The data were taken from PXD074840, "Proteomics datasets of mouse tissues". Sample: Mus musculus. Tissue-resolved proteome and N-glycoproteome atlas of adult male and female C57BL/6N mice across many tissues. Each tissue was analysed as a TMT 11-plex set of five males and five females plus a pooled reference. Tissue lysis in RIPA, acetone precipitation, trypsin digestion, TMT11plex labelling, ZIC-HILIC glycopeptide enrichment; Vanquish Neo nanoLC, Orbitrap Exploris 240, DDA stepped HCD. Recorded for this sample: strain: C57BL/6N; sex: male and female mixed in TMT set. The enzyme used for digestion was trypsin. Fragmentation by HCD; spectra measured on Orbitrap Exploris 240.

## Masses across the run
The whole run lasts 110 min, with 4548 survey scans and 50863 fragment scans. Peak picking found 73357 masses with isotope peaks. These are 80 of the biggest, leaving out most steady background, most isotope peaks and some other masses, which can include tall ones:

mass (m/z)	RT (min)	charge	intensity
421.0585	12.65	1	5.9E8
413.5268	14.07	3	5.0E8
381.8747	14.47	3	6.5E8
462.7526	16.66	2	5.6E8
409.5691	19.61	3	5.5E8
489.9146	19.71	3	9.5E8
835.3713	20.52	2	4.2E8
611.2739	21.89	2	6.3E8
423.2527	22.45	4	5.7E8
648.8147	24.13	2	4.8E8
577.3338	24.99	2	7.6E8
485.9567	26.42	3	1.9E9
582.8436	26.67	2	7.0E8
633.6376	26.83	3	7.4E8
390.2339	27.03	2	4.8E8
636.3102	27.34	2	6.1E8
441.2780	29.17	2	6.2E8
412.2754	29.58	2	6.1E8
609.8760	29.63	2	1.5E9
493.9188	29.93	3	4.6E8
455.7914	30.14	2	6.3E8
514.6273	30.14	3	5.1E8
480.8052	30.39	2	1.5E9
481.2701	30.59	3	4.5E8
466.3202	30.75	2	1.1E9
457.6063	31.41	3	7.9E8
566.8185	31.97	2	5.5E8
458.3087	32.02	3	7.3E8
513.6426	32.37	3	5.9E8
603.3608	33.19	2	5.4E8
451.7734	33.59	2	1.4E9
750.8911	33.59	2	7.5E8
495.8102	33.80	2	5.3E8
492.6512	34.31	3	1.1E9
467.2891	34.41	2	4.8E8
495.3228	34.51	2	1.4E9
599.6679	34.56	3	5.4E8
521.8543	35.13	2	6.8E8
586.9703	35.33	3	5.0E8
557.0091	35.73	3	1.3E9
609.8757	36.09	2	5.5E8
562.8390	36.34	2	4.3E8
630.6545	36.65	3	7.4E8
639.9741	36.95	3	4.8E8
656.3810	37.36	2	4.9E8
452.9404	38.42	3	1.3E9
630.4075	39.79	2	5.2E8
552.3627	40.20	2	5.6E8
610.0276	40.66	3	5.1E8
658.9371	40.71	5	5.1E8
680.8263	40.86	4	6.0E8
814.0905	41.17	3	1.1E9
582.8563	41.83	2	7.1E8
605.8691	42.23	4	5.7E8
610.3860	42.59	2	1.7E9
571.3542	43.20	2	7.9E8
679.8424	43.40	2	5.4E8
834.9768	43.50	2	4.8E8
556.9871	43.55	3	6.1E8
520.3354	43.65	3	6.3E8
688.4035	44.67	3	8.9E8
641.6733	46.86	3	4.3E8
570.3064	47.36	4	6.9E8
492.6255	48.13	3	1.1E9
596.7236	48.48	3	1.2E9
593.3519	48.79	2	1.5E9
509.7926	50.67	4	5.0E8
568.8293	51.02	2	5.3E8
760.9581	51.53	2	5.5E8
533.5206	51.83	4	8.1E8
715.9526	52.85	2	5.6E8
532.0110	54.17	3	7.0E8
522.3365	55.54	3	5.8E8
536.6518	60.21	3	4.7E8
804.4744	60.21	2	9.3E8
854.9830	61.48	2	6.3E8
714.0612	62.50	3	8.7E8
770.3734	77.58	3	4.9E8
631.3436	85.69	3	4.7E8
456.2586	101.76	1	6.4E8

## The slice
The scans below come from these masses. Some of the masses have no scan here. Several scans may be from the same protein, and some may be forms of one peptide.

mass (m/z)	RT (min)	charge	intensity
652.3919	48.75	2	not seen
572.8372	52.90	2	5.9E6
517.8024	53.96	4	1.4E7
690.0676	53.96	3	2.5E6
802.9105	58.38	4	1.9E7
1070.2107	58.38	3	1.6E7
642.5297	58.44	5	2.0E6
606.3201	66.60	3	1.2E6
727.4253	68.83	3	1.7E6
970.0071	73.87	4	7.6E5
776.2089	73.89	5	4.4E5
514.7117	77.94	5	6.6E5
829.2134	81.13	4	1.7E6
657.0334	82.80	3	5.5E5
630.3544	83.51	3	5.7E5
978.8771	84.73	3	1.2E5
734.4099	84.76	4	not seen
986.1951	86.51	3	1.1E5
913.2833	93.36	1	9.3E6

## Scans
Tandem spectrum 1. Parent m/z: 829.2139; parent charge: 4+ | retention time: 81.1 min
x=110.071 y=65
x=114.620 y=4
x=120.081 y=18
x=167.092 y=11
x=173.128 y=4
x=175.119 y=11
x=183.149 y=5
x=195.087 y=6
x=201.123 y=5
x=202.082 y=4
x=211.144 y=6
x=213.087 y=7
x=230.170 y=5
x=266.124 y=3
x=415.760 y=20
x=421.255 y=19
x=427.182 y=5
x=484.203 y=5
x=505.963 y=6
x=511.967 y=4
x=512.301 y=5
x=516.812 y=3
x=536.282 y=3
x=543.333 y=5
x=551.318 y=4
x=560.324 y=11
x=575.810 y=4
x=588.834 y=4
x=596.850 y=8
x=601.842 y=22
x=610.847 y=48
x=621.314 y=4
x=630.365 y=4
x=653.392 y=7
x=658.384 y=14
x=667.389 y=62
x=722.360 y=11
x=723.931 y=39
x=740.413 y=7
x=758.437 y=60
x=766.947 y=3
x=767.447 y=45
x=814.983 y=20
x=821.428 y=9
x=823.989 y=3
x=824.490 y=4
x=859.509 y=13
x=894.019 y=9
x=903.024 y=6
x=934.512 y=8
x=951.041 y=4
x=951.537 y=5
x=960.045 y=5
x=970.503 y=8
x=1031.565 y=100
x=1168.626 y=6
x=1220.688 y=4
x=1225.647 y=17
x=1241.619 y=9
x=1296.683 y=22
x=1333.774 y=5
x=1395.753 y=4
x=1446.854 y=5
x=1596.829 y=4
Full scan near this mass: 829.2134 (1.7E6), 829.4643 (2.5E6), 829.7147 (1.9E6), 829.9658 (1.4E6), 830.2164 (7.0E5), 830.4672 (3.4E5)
Assignment: [+229.1629]-K[+229.1629]QDTTSTIISIASNVAGHPLVWDFVR (very strong, 99%)
Protein: Aminopeptidase N (Anpep, P97449)
Peaks accounted for: 110.07: H immonium, 120.08: F immonium, 167.09: internal GH-CO, 173.13: internal IS-CO, 175.12: y(1), 183.15: internal PL-CO, 195.09: internal GH, 201.12: internal IS, 202.08: internal SN, 211.14: internal PL, 230.17: whole tag, 266.12: internal AGH, 415.76: b(3)^2+, 421.26: y(3), 516.81: b(5)^2+, 536.28: y(4), 551.32: b(6)-H2O^2+, 560.32: b(6)^2+, 575.81: y(9)-H2O^2+, 601.84: b(7)-H2O^2+, 610.85: b(7)^2+, 658.38: b(8)-H2O^2+, 667.39: b(8)^2+, 722.36: y(5), 723.93: b(9)^2+, 758.44: b(10)-H2O^2+, 767.45: b(10)^2+, 814.98: b(11)-H2O^2+, 821.43: y(6), 823.99: b(11)^2+, 824.49: b(11)^2+ iso1, 859.51: b(12)^2+, 894.02: b(13)-H2O^2+, 903.02: b(13)^2+, 934.51: y(7), 951.04: b(14)-H2O^2+, 951.54: b(14)-NH3^2+, 960.05: b(14)^2+, 1031.57: y(8), 1168.63: y(9), 1220.69: b(7), 1225.65: y(10), 1296.68: y(11), 1333.77: b(8), 1395.75: y(12), 1446.85: b(9), 1596.83: y(14)

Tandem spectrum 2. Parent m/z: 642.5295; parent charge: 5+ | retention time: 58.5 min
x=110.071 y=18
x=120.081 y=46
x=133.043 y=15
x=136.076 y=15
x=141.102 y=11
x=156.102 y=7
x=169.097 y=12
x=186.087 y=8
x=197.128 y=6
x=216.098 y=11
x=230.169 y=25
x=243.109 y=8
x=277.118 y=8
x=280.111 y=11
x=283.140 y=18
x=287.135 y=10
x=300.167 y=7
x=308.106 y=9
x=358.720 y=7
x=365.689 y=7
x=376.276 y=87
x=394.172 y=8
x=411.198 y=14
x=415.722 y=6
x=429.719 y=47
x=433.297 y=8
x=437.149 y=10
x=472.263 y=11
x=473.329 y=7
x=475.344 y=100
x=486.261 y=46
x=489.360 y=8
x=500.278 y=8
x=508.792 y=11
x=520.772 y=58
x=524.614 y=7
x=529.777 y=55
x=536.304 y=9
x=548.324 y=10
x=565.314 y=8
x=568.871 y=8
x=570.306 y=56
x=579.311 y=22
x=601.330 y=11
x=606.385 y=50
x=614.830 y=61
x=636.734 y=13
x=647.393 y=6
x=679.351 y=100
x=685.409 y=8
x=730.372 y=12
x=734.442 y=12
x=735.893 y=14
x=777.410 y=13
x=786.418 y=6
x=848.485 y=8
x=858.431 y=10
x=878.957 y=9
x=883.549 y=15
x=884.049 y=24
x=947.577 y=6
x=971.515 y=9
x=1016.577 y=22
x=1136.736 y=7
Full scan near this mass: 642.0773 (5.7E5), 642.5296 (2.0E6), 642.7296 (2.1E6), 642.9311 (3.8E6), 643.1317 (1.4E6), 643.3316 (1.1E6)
Assignment: [+229.1629]-AYHEQLSVAEITNAC[+57.0215]FEPANQMVK[+229.1629] (very strong, 99%)
Protein: Tubulin alpha-1A chain (Tuba1a, P68369) (or a close relative)
Peaks accounted for: 110.07: H immonium, 120.08: F immonium, 133.04: C(cam) immonium, 136.08: Y immonium, 141.10: internal PA-CO, 169.10: internal PA, 186.09: internal NA, 216.10: internal TN, 230.17: whole tag, 243.11: internal NQ, 277.12: internal FE, 280.11: internal C[+57.0215]F-CO, 283.14: internal PAN, 287.14: internal TNA, 308.11: internal C[+57.0215]F, 365.69: b(4)^2+, 376.28: y(1), 411.20: internal PANQ, 429.72: b(5)^2+, 437.15: internal C[+57.0215]FE, 475.34: y(2), 486.26: b(6)^2+, 500.28: y(7)-NH3^2+, 508.79: y(7)^2+, 520.77: b(7)-H2O^2+, 529.78: b(7)^2+, 570.31: b(8)-H2O^2+, 579.31: b(8)^2+, 601.33: b(3), 606.39: y(3), 614.83: b(9)^2+, 679.35: b(10)^2+, 730.37: b(4), 734.44: y(4), 735.89: b(11)^2+, 777.41: b(12)-H2O^2+, 786.42: b(12)^2+, 848.49: y(5), 858.43: b(5), 878.96: b(14)^2+, 971.52: b(6), 1016.58: y(7)

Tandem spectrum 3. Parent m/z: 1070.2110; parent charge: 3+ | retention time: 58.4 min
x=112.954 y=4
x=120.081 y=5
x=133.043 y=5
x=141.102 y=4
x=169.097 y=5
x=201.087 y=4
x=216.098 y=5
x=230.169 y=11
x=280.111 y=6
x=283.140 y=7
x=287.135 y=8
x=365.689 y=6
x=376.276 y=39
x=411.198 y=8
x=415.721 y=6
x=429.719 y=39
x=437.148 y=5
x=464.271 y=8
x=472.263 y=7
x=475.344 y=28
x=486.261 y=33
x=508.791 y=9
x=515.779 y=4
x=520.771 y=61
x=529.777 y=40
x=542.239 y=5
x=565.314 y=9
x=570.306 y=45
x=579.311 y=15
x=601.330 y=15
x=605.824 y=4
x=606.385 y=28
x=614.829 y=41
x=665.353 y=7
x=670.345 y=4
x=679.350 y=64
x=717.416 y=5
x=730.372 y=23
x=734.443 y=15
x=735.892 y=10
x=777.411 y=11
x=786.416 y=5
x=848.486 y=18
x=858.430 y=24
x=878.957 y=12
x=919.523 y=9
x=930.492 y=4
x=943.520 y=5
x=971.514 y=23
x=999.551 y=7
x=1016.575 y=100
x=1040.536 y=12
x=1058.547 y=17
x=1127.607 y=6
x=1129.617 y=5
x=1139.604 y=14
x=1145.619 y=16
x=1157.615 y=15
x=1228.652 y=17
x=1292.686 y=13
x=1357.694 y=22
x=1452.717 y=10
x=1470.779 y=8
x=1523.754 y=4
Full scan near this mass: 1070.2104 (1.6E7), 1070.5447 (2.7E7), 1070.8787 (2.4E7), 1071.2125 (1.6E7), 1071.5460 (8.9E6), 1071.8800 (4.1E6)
The same neutral mass as scan 2, at another charge and at about the same time. The peaks in common include that scan's b(14)^2+, y(1), y(2), y(3), y(4), y(5), y(7) and y(7)^2+.
Assignment: [+229.1629]-AYHEQLSVAEITNAC[+57.0215]FEPANQMVK[+229.1629] (very strong, 99%)
Protein: Tubulin alpha-1A chain (Tuba1a, P68369) (or a close relative)
Peaks accounted for: 120.08: F immonium, 133.04: C(cam) immonium, 141.10: internal PA-CO, 169.10: internal PA, 201.09: internal AE, 216.10: internal TN, 230.17: whole tag, 283.14: internal PAN, 287.14: internal TNA, 365.69: b(4)^2+, 376.28: y(1), 411.20: internal PANQ, 429.72: b(5)^2+, 437.15: internal C[+57.0215]FE, 464.27: b(2), 475.34: y(2), 486.26: b(6)^2+, 508.79: y(7)^2+, 520.77: b(7)-H2O^2+, 529.78: b(7)^2+, 542.24: internal PANQM, 570.31: b(8)-H2O^2+, 579.31: b(8)^2+, 601.33: b(3), 605.82: b(9)-H2O^2+, 606.39: y(3), 614.83: b(9)^2+, 670.35: b(10)-H2O^2+, 679.35: b(10)^2+, 717.42: y(4)-NH3, 730.37: b(4), 734.44: y(4), 735.89: b(11)^2+, 777.41: b(12)-H2O^2+, 786.42: b(12)^2+, 848.49: y(5), 858.43: b(5), 878.96: b(14)^2+, 919.52: y(6), 943.52: a(6), 971.51: b(6), 999.55: y(7)-NH3, 1016.58: y(7), 1040.54: b(7)-H2O, 1058.55: b(7), 1127.61: y(8)-H2O, 1129.62: a(8), 1139.60: b(8)-H2O, 1145.62: y(8), 1157.62: b(8), 1228.65: b(9), 1292.69: y(9), 1357.69: b(10), 1452.72: y(10), 1470.78: b(11), 1523.75: y(11)

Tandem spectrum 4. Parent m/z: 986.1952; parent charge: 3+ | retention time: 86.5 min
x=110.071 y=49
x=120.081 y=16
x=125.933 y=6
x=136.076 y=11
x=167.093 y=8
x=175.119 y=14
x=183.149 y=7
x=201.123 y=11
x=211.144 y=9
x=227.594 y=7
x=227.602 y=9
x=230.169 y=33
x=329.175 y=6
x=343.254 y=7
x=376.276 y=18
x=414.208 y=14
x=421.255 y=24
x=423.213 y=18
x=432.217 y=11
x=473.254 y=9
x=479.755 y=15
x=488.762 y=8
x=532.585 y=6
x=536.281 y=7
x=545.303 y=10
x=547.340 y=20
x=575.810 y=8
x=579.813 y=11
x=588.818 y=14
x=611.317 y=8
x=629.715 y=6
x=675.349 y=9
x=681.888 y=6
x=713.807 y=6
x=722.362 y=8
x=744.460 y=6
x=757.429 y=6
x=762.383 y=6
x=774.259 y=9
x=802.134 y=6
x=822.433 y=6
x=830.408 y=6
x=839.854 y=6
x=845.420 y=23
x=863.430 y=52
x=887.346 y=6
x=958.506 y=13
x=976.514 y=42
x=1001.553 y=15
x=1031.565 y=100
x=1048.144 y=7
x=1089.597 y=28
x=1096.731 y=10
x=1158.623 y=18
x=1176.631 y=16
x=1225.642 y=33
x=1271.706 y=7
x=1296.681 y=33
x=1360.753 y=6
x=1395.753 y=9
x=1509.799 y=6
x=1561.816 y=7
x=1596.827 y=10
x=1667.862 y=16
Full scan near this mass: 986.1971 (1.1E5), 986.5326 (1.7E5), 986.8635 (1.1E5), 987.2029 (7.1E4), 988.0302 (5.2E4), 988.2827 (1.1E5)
Against scan 1, this peptide measures about 357.26 Da lighter. Shared peaks include that scan's y(3), y(4), y(5), y(8), y(10), y(11), y(12) and y(14). Moved by the same mass: scan 1's b(7) to 863.43 (b(6) here), b(8) to 976.51 (b(7) here), b(9) to 1089.60 (b(8) here).
Assignment: [+229.1629]-QDTTSTIISIASNVAGHPLVWDFVR (very strong, 99%)
Protein: Aminopeptidase N (Anpep, P97449)
Peaks accounted for: 110.07: H immonium, 120.08: F immonium, 175.12: y(1), 183.15: internal PL-CO, 201.12: internal IS, 211.14: internal PL, 230.17: whole tag, 421.26: y(3), 473.25: b(2), 536.28: y(4), 575.81: y(9)-H2O^2+, 611.32: internal PLVWD, 675.35: b(4), 722.36: y(5), 762.38: b(5), 845.42: b(6)-H2O, 863.43: b(6), 958.51: b(7)-H2O, 976.51: b(7), 1031.57: y(8), 1089.60: b(8), 1158.62: b(9)-H2O, 1176.63: b(9), 1225.64: y(10), 1271.71: b(10)-H2O, 1296.68: y(11), 1360.75: b(11), 1395.75: y(12), 1509.80: y(13), 1561.82: b(13), 1596.83: y(14), 1667.86: y(15)

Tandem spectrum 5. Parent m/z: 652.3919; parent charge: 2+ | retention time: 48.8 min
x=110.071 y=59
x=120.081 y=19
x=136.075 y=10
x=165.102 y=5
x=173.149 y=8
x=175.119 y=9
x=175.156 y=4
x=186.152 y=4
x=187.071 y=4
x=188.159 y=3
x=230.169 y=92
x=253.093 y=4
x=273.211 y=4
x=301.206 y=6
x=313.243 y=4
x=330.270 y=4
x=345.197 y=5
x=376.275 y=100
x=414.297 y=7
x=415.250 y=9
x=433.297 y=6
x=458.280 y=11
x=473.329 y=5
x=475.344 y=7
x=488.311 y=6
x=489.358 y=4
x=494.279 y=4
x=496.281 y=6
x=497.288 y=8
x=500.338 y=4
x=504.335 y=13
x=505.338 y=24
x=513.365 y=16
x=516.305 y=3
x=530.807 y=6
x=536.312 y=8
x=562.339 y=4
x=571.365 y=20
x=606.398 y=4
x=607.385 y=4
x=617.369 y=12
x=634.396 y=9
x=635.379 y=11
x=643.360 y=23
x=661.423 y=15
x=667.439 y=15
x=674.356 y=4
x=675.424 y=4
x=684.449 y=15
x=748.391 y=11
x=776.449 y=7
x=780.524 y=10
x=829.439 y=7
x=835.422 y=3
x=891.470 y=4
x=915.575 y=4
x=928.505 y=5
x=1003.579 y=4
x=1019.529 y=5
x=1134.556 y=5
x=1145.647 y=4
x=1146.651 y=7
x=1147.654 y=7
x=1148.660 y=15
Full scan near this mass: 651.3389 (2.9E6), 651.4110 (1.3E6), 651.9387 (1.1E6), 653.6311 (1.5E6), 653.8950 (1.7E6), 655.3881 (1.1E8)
Assignment: [+229.1629]-ANIDWVK[+229.1629] (very strong, 99%)
Protein: Aminopeptidase N (Anpep, P97449)
Peaks accounted for: 230.17: whole tag, 273.21: a(1), 301.21: b(1), 376.28: y(1), 415.25: b(2), 475.34: y(2), 500.34: a(3), 643.36: b(4), 661.42: y(3), 776.45: y(4), 829.44: b(5), 928.51: b(6), 1003.58: y(6)

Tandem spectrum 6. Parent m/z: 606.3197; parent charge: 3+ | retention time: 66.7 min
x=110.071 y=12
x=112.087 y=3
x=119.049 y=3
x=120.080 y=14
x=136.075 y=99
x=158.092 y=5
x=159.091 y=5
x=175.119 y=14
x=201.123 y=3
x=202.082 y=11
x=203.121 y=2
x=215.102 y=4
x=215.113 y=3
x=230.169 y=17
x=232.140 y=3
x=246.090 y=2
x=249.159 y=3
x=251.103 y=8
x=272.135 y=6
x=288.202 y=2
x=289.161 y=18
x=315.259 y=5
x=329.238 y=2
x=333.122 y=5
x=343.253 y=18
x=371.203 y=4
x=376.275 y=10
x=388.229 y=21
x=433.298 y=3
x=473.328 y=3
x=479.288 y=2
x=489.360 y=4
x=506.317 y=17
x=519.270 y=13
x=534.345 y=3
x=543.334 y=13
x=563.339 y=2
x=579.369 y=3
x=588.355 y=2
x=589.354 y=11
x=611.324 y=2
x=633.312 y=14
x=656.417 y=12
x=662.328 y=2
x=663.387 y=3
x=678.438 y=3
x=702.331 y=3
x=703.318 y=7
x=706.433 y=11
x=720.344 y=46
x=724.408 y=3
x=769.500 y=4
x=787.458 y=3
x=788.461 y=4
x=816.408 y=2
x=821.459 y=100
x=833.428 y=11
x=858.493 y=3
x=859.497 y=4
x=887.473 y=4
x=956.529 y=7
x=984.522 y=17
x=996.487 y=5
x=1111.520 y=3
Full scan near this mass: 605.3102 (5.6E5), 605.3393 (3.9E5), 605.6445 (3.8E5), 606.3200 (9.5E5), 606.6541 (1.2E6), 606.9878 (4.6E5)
Assignment: [+229.1629]-LYTVDYLSNMVGGR (very strong, 99%)
Protein: Bleomycin hydrolase (Blmh, Q8R016)
Peaks accounted for: 112.09: R-NH3 immonium, 136.08: Y immonium, 158.09: y(1)-NH3, 175.12: y(1), 201.12: internal TV, 202.08: internal SN, 215.10: internal VD, 215.11: y(2)-NH3, 230.17: whole tag, 232.14: y(2), 246.09: internal NM, 272.14: y(3)-NH3, 289.16: y(3), 315.26: a(1), 333.12: internal SNM, 343.25: b(1), 371.20: y(4)-NH3, 388.23: y(4), 506.32: b(2), 519.27: y(5), 579.37: a(3), 589.35: b(3)-H2O, 633.31: y(6), 678.44: a(4), 702.33: y(7)-H2O, 703.32: y(7)-NH3, 706.43: b(4), 720.34: y(7), 816.41: y(8)-NH3, 821.46: b(5), 833.43: y(8), 956.53: a(6), 984.52: b(6), 996.49: y(9), 1111.52: y(10)

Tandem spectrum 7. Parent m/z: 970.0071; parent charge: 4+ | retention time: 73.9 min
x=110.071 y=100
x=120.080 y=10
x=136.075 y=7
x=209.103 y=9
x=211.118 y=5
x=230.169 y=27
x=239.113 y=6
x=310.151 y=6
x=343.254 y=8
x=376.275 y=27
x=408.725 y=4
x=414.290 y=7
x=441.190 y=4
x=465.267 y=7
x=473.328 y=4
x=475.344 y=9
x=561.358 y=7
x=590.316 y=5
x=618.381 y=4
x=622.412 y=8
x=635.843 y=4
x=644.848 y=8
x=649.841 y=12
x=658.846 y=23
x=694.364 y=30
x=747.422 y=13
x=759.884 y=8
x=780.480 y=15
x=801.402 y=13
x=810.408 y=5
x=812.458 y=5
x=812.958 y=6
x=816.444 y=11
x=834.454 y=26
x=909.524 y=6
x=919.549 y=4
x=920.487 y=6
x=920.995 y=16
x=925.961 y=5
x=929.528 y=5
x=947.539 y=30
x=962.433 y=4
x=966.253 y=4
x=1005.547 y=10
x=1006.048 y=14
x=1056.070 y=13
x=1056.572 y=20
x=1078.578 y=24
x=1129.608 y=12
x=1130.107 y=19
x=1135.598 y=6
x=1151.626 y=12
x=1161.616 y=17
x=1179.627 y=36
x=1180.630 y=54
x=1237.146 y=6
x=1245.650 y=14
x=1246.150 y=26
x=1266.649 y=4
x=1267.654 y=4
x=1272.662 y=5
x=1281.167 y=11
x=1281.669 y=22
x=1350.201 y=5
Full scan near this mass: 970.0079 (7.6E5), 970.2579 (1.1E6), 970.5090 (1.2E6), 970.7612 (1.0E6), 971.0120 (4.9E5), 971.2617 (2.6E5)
Assignment: [+229.1629]-LAFGESLMTHAMTFTAVSEK[+229.1629]DNQEGTFVK[+229.1629] (very strong, 99%)
Protein: Bleomycin hydrolase (Blmh, Q8R016)
Peaks accounted for: 110.07: H immonium, 120.08: F immonium, 209.10: internal HA, 211.12: internal TH-CO, 230.17: whole tag, 239.11: internal TH, 310.15: internal THA, 343.25: b(1), 376.28: y(1), 414.29: b(2), 441.19: internal MTHA, 475.34: y(2), 561.36: b(3), 618.38: b(4), 622.41: y(3), 649.84: b(10)-H2O^2+, 658.85: b(10)^2+, 694.36: b(11)^2+, 747.42: b(5), 759.88: b(12)^2+, 780.48: y(5), 801.40: b(13)-H2O^2+, 810.41: b(13)^2+, 812.46: y(10)^2+, 812.96: y(10)^2+ iso1, 816.44: b(6)-H2O, 834.45: b(6), 909.52: y(6), 919.55: a(7), 920.49: y(12)^2+, 929.53: b(7)-H2O, 947.54: b(7), 1005.55: y(14)^2+, 1006.05: y(14)^2+ iso1, 1056.07: y(15)^2+, 1056.57: y(15)^2+ iso1, 1078.58: b(8), 1129.61: y(16)^2+, 1130.11: y(16)^2+ iso1, 1151.63: y(8), 1161.62: b(9)-H2O, 1179.63: b(9), 1237.15: y(18)-NH3^2+, 1245.65: y(18)^2+, 1246.15: y(18)^2+ iso1, 1266.65: y(9), 1267.65: y(9) iso1, 1272.66: y(19)-NH3^2+, 1281.17: y(19)^2+, 1281.67: y(19)^2+ iso1

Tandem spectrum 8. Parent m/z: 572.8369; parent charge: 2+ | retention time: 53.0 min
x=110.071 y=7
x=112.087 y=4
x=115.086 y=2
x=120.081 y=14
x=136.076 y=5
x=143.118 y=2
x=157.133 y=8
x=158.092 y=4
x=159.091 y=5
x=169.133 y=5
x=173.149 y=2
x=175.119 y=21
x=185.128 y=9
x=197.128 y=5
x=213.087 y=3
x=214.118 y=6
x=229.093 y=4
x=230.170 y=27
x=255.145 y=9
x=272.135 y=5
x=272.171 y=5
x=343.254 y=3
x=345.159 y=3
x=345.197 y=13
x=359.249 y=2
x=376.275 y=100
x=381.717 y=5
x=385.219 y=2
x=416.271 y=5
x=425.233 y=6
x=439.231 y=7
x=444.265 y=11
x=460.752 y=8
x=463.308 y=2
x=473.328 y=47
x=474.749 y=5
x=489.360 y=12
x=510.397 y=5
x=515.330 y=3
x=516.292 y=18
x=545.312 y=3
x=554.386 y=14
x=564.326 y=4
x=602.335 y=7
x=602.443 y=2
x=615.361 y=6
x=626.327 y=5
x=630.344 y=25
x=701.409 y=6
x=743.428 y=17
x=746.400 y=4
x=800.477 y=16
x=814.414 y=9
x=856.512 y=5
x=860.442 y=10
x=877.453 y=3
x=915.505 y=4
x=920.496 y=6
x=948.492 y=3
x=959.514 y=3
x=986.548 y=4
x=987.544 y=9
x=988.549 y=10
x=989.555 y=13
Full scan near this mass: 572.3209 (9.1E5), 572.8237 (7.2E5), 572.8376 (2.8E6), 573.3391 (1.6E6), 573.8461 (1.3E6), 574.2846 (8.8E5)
Assignment: [+229.1629]-DVWILNR (very strong, 99%)
Protein: Aminopeptidase N (Anpep, P97449)
Peaks accounted for: 112.09: R-NH3 immonium, 158.09: y(1)-NH3, 159.09: W immonium, 175.12: y(1), 230.17: whole tag, 272.14: y(2)-NH3, 345.20: b(1), 385.22: y(3)-NH3, 416.27: a(2), 444.27: b(2), 515.33: y(4), 564.33: parent-NH3^2+, 630.34: b(3), 701.41: y(5), 743.43: b(4), 800.48: y(6), 856.51: b(5)

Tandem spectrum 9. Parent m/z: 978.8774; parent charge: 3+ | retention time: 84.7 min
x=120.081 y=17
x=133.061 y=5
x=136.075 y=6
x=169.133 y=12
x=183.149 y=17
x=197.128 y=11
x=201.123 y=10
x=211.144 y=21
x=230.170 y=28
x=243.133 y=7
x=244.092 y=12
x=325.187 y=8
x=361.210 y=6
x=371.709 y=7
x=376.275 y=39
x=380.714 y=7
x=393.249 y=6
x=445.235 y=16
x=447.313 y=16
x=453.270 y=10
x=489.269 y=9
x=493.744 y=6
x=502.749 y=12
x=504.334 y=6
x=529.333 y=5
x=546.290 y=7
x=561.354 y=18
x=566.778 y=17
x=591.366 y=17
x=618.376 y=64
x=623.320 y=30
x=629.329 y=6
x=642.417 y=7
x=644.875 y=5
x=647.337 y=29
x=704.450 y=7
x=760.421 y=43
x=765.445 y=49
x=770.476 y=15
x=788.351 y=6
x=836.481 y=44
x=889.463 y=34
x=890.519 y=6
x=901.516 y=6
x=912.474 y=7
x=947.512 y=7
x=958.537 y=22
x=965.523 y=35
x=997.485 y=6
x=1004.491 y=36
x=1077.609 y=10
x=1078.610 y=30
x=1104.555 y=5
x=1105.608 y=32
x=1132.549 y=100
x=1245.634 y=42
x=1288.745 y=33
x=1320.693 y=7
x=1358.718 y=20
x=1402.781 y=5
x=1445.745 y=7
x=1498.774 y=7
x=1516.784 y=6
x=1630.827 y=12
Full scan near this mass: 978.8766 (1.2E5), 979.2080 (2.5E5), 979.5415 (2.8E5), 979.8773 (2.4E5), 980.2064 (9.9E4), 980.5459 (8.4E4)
Assignment: [+229.1629]-WILQMGFPVITVNTNTGEISQK[+229.1629] (very strong, 99%)
Protein: Aminopeptidase N (Anpep, P97449)
Peaks accounted for: 120.08: F immonium, 230.17: whole tag, 376.28: y(1), 504.33: y(2), 529.33: b(2), 591.37: y(3), 642.42: b(3), 704.45: y(4), 770.48: b(4), 890.52: y(6), 901.52: b(5), 958.54: b(6), 1077.61: a(7), 1105.61: b(7), 1320.69: y(10)

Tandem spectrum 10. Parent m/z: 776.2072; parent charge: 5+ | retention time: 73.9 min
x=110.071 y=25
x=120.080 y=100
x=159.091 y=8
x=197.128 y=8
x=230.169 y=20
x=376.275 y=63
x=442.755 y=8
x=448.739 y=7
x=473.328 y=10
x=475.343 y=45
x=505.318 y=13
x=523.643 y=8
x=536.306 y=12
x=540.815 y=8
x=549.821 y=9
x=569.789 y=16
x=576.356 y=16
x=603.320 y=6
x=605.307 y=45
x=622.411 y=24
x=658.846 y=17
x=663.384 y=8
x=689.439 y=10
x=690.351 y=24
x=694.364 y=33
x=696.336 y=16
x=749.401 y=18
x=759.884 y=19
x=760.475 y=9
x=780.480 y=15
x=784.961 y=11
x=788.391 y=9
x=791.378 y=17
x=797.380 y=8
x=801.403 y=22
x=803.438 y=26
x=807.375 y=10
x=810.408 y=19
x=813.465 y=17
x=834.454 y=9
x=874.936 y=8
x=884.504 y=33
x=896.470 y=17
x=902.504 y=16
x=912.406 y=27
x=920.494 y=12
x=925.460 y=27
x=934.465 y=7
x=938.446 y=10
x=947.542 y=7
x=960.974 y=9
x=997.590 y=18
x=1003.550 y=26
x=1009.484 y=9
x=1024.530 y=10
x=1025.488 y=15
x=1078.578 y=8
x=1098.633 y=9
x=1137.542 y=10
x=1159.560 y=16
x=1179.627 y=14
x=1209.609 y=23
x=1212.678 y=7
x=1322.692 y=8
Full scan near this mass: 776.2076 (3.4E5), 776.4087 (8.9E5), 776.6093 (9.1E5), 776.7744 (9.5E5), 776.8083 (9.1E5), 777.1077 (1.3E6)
Same neutral mass as scan 7, at another charge and at about the same time. Recurring here: scan 7's b(11)^2+, b(12)^2+, b(13)^2+, y(1), y(2), y(3), y(5) and y(12)^2+.
Assignment: [+229.1629]-LAFGESLMTHAMTFTAVSEK[+229.1629]DNQEGTFVK[+229.1629] (very strong, 99%)
Protein: Bleomycin hydrolase (Blmh, Q8R016)
Peaks accounted for: 110.07: H immonium, 120.08: F immonium, 230.17: whole tag, 376.28: y(1), 475.34: y(2), 622.41: y(3), 658.85: b(10)^2+, 694.36: b(11)^2+, 759.88: b(12)^2+, 780.48: y(5), 801.40: b(13)-H2O^2+, 810.41: b(13)^2+, 834.45: b(6), 874.94: b(14)-H2O^2+, 920.49: y(12)^2+, 925.46: b(15)-H2O^2+, 934.47: b(15)^2+, 947.54: b(7), 960.97: b(16)-H2O^2+, 1078.58: b(8), 1179.63: b(9)
Apparently also in the isolation window: [+229.1629]-LQNLDALTNLTVLSVQSNR [z=3] - 603.32: y(5), 690.35: y(6), 803.44: y(7), 813.47: b(5), 884.50: b(6), 902.50: y(8), 997.59: b(7), 1003.55: y(9), 1098.63: b(8), 1212.68: b(9)

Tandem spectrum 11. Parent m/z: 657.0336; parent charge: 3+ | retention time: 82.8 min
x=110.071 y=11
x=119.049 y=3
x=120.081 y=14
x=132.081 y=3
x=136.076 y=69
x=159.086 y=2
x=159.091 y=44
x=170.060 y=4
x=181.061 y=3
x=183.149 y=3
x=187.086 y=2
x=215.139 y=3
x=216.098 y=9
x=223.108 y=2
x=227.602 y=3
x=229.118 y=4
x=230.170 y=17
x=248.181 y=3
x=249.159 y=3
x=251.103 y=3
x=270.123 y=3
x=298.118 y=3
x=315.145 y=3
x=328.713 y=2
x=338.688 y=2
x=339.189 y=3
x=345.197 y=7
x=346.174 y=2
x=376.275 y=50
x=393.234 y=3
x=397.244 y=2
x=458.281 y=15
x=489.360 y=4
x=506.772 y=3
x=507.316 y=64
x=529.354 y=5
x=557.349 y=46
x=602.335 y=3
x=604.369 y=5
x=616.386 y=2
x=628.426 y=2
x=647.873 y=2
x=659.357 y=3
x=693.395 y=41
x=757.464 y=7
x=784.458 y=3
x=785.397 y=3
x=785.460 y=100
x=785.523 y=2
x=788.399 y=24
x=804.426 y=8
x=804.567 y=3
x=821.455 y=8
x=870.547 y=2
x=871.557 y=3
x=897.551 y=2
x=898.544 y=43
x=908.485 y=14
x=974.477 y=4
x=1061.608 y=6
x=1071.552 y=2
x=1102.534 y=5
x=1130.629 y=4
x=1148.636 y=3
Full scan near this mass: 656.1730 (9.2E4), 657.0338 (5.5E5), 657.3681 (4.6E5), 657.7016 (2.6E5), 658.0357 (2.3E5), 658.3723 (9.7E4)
Assignment: [+229.1629]-DLVVELYSQWMK[+229.1629] (very strong, 99%)
Protein: Aminopeptidase N (Anpep, P97449)
Peaks accounted for: 136.08: Y immonium, 159.09: W immonium, 216.10: internal SQ, 223.11: internal YS-CO, 229.12: internal VE, 230.17: whole tag, 251.10: internal YS, 315.15: internal QW, 338.69: y(3)-NH3^2+, 345.20: b(1), 376.28: y(1), 458.28: b(2), 507.32: y(2), 529.35: a(3), 557.35: b(3), 693.40: y(3), 757.46: a(5), 785.46: b(5), 804.43: y(4)-NH3, 821.46: y(4), 870.55: a(6), 871.56: a(6) iso1, 898.54: b(6), 908.49: y(5), 1061.61: b(7), 1071.55: y(6), 1130.63: b(8)-H2O, 1148.64: b(8)

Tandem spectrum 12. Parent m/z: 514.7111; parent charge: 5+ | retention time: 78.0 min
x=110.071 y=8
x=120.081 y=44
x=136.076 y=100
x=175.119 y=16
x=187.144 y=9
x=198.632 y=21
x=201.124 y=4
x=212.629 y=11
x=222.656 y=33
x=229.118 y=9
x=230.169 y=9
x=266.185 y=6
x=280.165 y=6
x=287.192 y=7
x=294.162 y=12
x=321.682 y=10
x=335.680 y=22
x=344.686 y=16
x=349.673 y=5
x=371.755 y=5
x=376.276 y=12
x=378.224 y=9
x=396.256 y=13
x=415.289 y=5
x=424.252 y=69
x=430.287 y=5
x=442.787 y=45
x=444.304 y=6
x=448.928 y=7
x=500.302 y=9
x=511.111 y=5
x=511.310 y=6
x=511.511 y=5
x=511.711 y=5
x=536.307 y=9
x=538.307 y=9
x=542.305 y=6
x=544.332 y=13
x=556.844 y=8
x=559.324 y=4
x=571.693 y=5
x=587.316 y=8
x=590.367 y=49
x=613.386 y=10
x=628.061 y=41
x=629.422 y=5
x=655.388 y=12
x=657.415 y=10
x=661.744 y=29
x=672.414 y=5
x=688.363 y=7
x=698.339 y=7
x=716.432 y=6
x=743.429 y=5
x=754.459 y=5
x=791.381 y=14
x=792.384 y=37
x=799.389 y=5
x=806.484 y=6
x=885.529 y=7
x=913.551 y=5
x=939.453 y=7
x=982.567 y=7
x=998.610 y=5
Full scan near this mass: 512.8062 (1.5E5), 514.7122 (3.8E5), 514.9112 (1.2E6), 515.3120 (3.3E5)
Assignment: [+229.1629]-GHYTIGK[+229.1629]EIIDLVLDRIR (very strong, 99%)
Protein: Tubulin alpha-1A chain (Tuba1a, P68369) (or a close relative)
Peaks accounted for: 110.07: H immonium, 136.08: Y immonium, 175.12: y(1), 201.12: internal ID-CO, 212.63: b(2)^2+, 222.66: y(3)^2+, 229.12: internal ID, 230.17: whole tag, 287.19: b(1), 294.16: b(3)^2+, 335.68: b(4)-H2O^2+, 344.69: b(4)^2+, 396.26: a(2), 415.29: internal GK[+229.1629], 424.25: b(2), 442.79: y(7)^2+, 444.30: y(3), 448.93: b(8)^3+, 500.30: y(8)^2+, 511.11: parent-H2O^5+, 511.31: parent-NH3^5+, 511.51: parent-NH3^5+ iso1, 511.71: parent-NH3^5+ iso2, 542.31: y(4)-NH3, 544.33: internal GK[+229.1629]E, 556.84: y(9)^2+, 587.32: b(3), 590.37: y(13)^3+, 613.39: y(10)^2+, 628.06: y(14)^3+, 629.42: internal TIGK[+229.1629], 655.39: y(5)-NH3, 657.42: internal IGK[+229.1629]E, 661.74: y(15)^3+, 672.41: y(5), 688.36: b(4), 754.46: y(6)-NH3, 982.57: y(8)-NH3

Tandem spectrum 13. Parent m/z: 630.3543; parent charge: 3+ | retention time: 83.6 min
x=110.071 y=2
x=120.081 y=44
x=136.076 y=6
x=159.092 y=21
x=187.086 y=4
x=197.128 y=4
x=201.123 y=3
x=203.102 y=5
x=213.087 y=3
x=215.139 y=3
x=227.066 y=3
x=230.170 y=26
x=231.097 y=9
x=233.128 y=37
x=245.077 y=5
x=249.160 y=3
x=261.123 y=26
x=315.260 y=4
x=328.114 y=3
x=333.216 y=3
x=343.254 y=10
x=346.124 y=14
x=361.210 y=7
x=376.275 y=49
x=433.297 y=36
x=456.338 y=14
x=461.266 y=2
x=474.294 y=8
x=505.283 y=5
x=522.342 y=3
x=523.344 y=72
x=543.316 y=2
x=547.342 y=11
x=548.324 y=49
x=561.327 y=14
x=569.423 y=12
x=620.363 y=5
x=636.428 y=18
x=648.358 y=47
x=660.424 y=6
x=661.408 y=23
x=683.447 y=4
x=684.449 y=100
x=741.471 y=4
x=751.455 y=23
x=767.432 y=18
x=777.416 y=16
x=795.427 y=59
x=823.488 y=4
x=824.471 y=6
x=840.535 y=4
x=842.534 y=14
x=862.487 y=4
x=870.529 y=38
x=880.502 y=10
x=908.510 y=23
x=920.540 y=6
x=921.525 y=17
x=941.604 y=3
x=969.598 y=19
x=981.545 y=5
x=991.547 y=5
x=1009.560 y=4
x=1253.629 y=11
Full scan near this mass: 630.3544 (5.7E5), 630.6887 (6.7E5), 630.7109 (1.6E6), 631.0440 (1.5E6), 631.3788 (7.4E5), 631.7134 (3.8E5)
Assignment: [+229.1629]-MLSSFLTEDLFK[+229.1629] (very strong, 99%)
Protein: Aminopeptidase N (Anpep, P97449)
Peaks accounted for: 120.08: F immonium, 197.13: internal LT-H2O, 201.12: internal LS, 203.10: internal TE-CO, 213.09: internal TE-H2O, 215.14: internal LT, 227.07: internal ED-H2O, 230.17: whole tag, 231.10: internal TE, 245.08: internal ED, 328.11: internal TED-H2O, 333.22: a(1), 346.12: internal TED, 361.21: b(1), 376.28: y(1), 474.29: b(2), 523.34: y(2), 543.32: b(3)-H2O, 561.33: b(3), 620.36: a(4), 636.43: y(3), 648.36: b(4), 751.46: y(4), 767.43: a(5), 777.42: b(5)-H2O, 795.43: b(5), 862.49: y(5)-H2O, 880.50: y(5), 908.51: b(6), 981.55: y(6), 991.55: b(7)-H2O, 1009.56: b(7), 1253.63: b(9)

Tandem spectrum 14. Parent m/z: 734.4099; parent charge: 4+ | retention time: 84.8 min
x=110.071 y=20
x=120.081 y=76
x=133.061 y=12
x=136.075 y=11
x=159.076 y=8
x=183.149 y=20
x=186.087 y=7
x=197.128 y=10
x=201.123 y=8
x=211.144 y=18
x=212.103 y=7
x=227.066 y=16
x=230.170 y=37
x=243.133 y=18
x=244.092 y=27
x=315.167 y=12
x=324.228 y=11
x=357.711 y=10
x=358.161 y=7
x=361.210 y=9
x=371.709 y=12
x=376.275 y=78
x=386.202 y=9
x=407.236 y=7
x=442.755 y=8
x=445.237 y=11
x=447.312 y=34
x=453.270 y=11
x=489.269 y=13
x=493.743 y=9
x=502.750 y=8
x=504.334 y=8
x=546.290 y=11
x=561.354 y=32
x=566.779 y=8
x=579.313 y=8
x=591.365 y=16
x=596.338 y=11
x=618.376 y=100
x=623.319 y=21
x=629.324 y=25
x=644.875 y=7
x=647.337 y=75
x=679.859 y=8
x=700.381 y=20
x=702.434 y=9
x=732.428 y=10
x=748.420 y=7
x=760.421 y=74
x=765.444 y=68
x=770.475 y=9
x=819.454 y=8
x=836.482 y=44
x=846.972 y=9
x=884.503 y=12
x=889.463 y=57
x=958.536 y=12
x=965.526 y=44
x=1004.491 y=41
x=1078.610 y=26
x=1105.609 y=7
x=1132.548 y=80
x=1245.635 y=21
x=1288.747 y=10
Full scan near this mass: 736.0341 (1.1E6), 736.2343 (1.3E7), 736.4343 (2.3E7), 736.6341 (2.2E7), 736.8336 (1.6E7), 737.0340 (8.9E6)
Same neutral mass as scan 9, in a different charge state and at about the same time. Shared peaks include that scan's b(4), b(6), b(7), y(1), y(2) and y(3).
Assignment: [+229.1629]-WILQMGFPVITVNTNTGEISQK[+229.1629] (strong, 90%)
Protein: Aminopeptidase N (Anpep, P97449)
Peaks accounted for: 120.08: F immonium, 230.17: whole tag, 376.28: y(1), 504.33: y(2), 591.37: y(3), 770.48: b(4), 958.54: b(6), 1105.61: b(7)

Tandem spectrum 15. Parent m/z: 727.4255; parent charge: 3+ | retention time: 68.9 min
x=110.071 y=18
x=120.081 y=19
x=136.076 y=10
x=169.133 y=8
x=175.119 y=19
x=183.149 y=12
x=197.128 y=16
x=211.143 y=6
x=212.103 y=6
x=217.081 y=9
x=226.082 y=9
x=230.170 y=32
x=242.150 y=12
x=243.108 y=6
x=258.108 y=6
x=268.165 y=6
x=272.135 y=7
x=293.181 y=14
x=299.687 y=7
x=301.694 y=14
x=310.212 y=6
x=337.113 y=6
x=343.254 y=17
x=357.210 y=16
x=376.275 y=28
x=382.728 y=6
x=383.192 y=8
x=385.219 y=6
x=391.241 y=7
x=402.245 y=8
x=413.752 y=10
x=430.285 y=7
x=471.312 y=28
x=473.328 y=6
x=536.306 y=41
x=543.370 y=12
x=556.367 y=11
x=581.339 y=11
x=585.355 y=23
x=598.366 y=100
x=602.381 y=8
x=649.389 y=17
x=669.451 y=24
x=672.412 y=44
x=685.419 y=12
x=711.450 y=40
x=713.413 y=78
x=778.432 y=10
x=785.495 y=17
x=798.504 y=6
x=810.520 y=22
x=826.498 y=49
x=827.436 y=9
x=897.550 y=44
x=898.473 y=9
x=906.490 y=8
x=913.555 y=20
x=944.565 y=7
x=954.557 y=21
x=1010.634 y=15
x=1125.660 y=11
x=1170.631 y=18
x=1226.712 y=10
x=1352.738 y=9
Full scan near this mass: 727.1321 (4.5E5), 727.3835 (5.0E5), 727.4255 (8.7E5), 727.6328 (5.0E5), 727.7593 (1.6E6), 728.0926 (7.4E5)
Assignment: [+229.1629]-LQNQLQTDLSVIPVINR (very strong, 99%)
Protein: Aminopeptidase N (Anpep, P97449)
Peaks accounted for: 169.13: internal PV-CO, 175.12: y(1), 183.15: internal IP-CO, 197.13: internal PV, 211.14: internal IP, 217.08: internal TD, 230.17: whole tag, 242.15: internal QL, 243.11: internal QN, 272.14: y(2)-NH3, 299.69: y(5)^2+, 310.21: internal VIP, 343.25: b(1), 385.22: y(3)-NH3, 402.25: y(3), 471.31: b(2), 581.34: y(5)-NH3, 585.36: b(3), 598.37: y(5), 685.42: a(4), 711.45: y(6), 713.41: b(4), 798.50: a(5), 810.52: y(7), 826.50: b(5), 897.55: y(8), 954.56: b(6), 1010.63: y(9), 1125.66: y(10), 1170.63: b(8), 1226.71: y(11), 1352.74: b(10)-H2O

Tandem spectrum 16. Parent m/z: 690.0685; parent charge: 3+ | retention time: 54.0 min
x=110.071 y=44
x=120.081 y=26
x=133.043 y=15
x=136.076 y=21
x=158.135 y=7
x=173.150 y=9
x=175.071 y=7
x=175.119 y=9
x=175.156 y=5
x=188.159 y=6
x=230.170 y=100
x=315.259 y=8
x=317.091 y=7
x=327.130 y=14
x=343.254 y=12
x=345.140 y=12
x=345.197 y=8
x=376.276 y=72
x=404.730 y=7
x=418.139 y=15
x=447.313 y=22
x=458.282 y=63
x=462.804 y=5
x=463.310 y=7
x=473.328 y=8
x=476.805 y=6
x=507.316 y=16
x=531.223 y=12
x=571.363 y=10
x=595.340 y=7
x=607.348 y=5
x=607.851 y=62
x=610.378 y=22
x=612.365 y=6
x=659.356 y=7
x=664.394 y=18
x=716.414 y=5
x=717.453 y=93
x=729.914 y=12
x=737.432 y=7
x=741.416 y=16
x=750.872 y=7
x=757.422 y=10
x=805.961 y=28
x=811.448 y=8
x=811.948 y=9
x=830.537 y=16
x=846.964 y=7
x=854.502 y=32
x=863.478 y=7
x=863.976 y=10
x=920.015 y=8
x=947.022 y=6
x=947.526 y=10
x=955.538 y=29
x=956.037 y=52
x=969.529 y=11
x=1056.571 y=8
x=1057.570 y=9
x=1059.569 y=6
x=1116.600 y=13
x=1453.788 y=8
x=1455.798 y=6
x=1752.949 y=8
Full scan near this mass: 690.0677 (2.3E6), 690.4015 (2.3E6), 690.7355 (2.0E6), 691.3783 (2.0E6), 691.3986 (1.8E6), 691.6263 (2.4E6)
Assignment: [+229.1629]-LDHK[+229.1629]FDLMYAK[+229.1629] (very strong, 99%)
Protein: Tubulin alpha-1A chain (Tuba1a, P68369) (or a close relative)
Peaks accounted for: 110.07: H immonium, 120.08: F immonium, 136.08: Y immonium, 230.17: whole tag, 315.26: a(1), 343.25: b(1), 376.28: y(1), 447.31: y(2), 458.28: b(2), 476.81: b(4)^2+, 595.34: b(3), 607.85: b(6)^2+, 610.38: y(3), 664.39: b(7)^2+, 729.91: b(8)^2+, 737.43: y(8)^2+, 741.42: y(4), 757.42: internal DHK[+229.1629]F, 805.96: y(9)^2+, 811.45: b(9)^2+, 811.95: b(9)^2+ iso1, 846.96: b(10)^2+, 854.50: y(5), 863.48: y(10)^2+, 863.98: y(10)^2+ iso1, 969.53: y(6), 1116.60: y(7)

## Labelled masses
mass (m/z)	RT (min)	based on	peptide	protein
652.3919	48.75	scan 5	[+229.1629]-ANIDWVK[+229.1629]	Anpep
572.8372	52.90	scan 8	[+229.1629]-DVWILNR	Anpep
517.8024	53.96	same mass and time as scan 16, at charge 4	[+229.1629]-LDHK[+229.1629]FDLMYAK[+229.1629]	Tuba1a (or a close relative)
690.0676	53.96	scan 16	[+229.1629]-LDHK[+229.1629]FDLMYAK[+229.1629]	Tuba1a (or a close relative)
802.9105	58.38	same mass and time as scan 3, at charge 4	[+229.1629]-AYHEQLSVAEITNAC[+57.0215]FEPANQMVK[+229.1629]	Tuba1a (or a close relative)
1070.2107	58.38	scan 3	[+229.1629]-AYHEQLSVAEITNAC[+57.0215]FEPANQMVK[+229.1629]	Tuba1a (or a close relative)
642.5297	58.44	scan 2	[+229.1629]-AYHEQLSVAEITNAC[+57.0215]FEPANQMVK[+229.1629]	Tuba1a (or a close relative)
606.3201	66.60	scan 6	[+229.1629]-LYTVDYLSNMVGGR	Blmh
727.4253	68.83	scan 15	[+229.1629]-LQNQLQTDLSVIPVINR	Anpep
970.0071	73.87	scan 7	[+229.1629]-LAFGESLMTHAMTFTAVSEK[+229.1629]DNQEGTFVK[+229.1629]	Blmh
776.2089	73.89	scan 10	[+229.1629]-LAFGESLMTHAMTFTAVSEK[+229.1629]DNQEGTFVK[+229.1629]	Blmh
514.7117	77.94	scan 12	[+229.1629]-GHYTIGK[+229.1629]EIIDLVLDRIR	Tuba1a (or a close relative)
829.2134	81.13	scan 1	[+229.1629]-K[+229.1629]QDTTSTIISIASNVAGHPLVWDFVR	Anpep
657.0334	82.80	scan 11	[+229.1629]-DLVVELYSQWMK[+229.1629]	Anpep
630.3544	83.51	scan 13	[+229.1629]-MLSSFLTEDLFK[+229.1629]	Anpep
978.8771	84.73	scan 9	[+229.1629]-WILQMGFPVITVNTNTGEISQK[+229.1629]	Anpep
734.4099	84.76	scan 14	[+229.1629]-WILQMGFPVITVNTNTGEISQK[+229.1629]	Anpep
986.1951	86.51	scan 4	[+229.1629]-QDTTSTIISIASNVAGHPLVWDFVR	Anpep
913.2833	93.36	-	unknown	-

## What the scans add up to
- Scans 1, 4, 5, 8, 9, 11, 13, 14 and 15: 8 peptides of Aminopeptidase N (Anpep, P97449). These scans cover residues 485-496, 543-564, 641-657, 769-780, 836-842, 855-880 and 945-951 of its 966 residues.
- Scans 2, 3, 12 and 16: 3 peptides of Tubulin alpha-1A chain (Tuba1a, P68369). These scans cover residues 106-123, 281-304 and 391-401 of its 451 residues. Each could also come from a close relative.
- Scans 6, 7 and 10: 2 peptides of Bleomycin hydrolase (Blmh, Q8R016). These scans cover residues 283-296 and 363-391 of its 455 residues.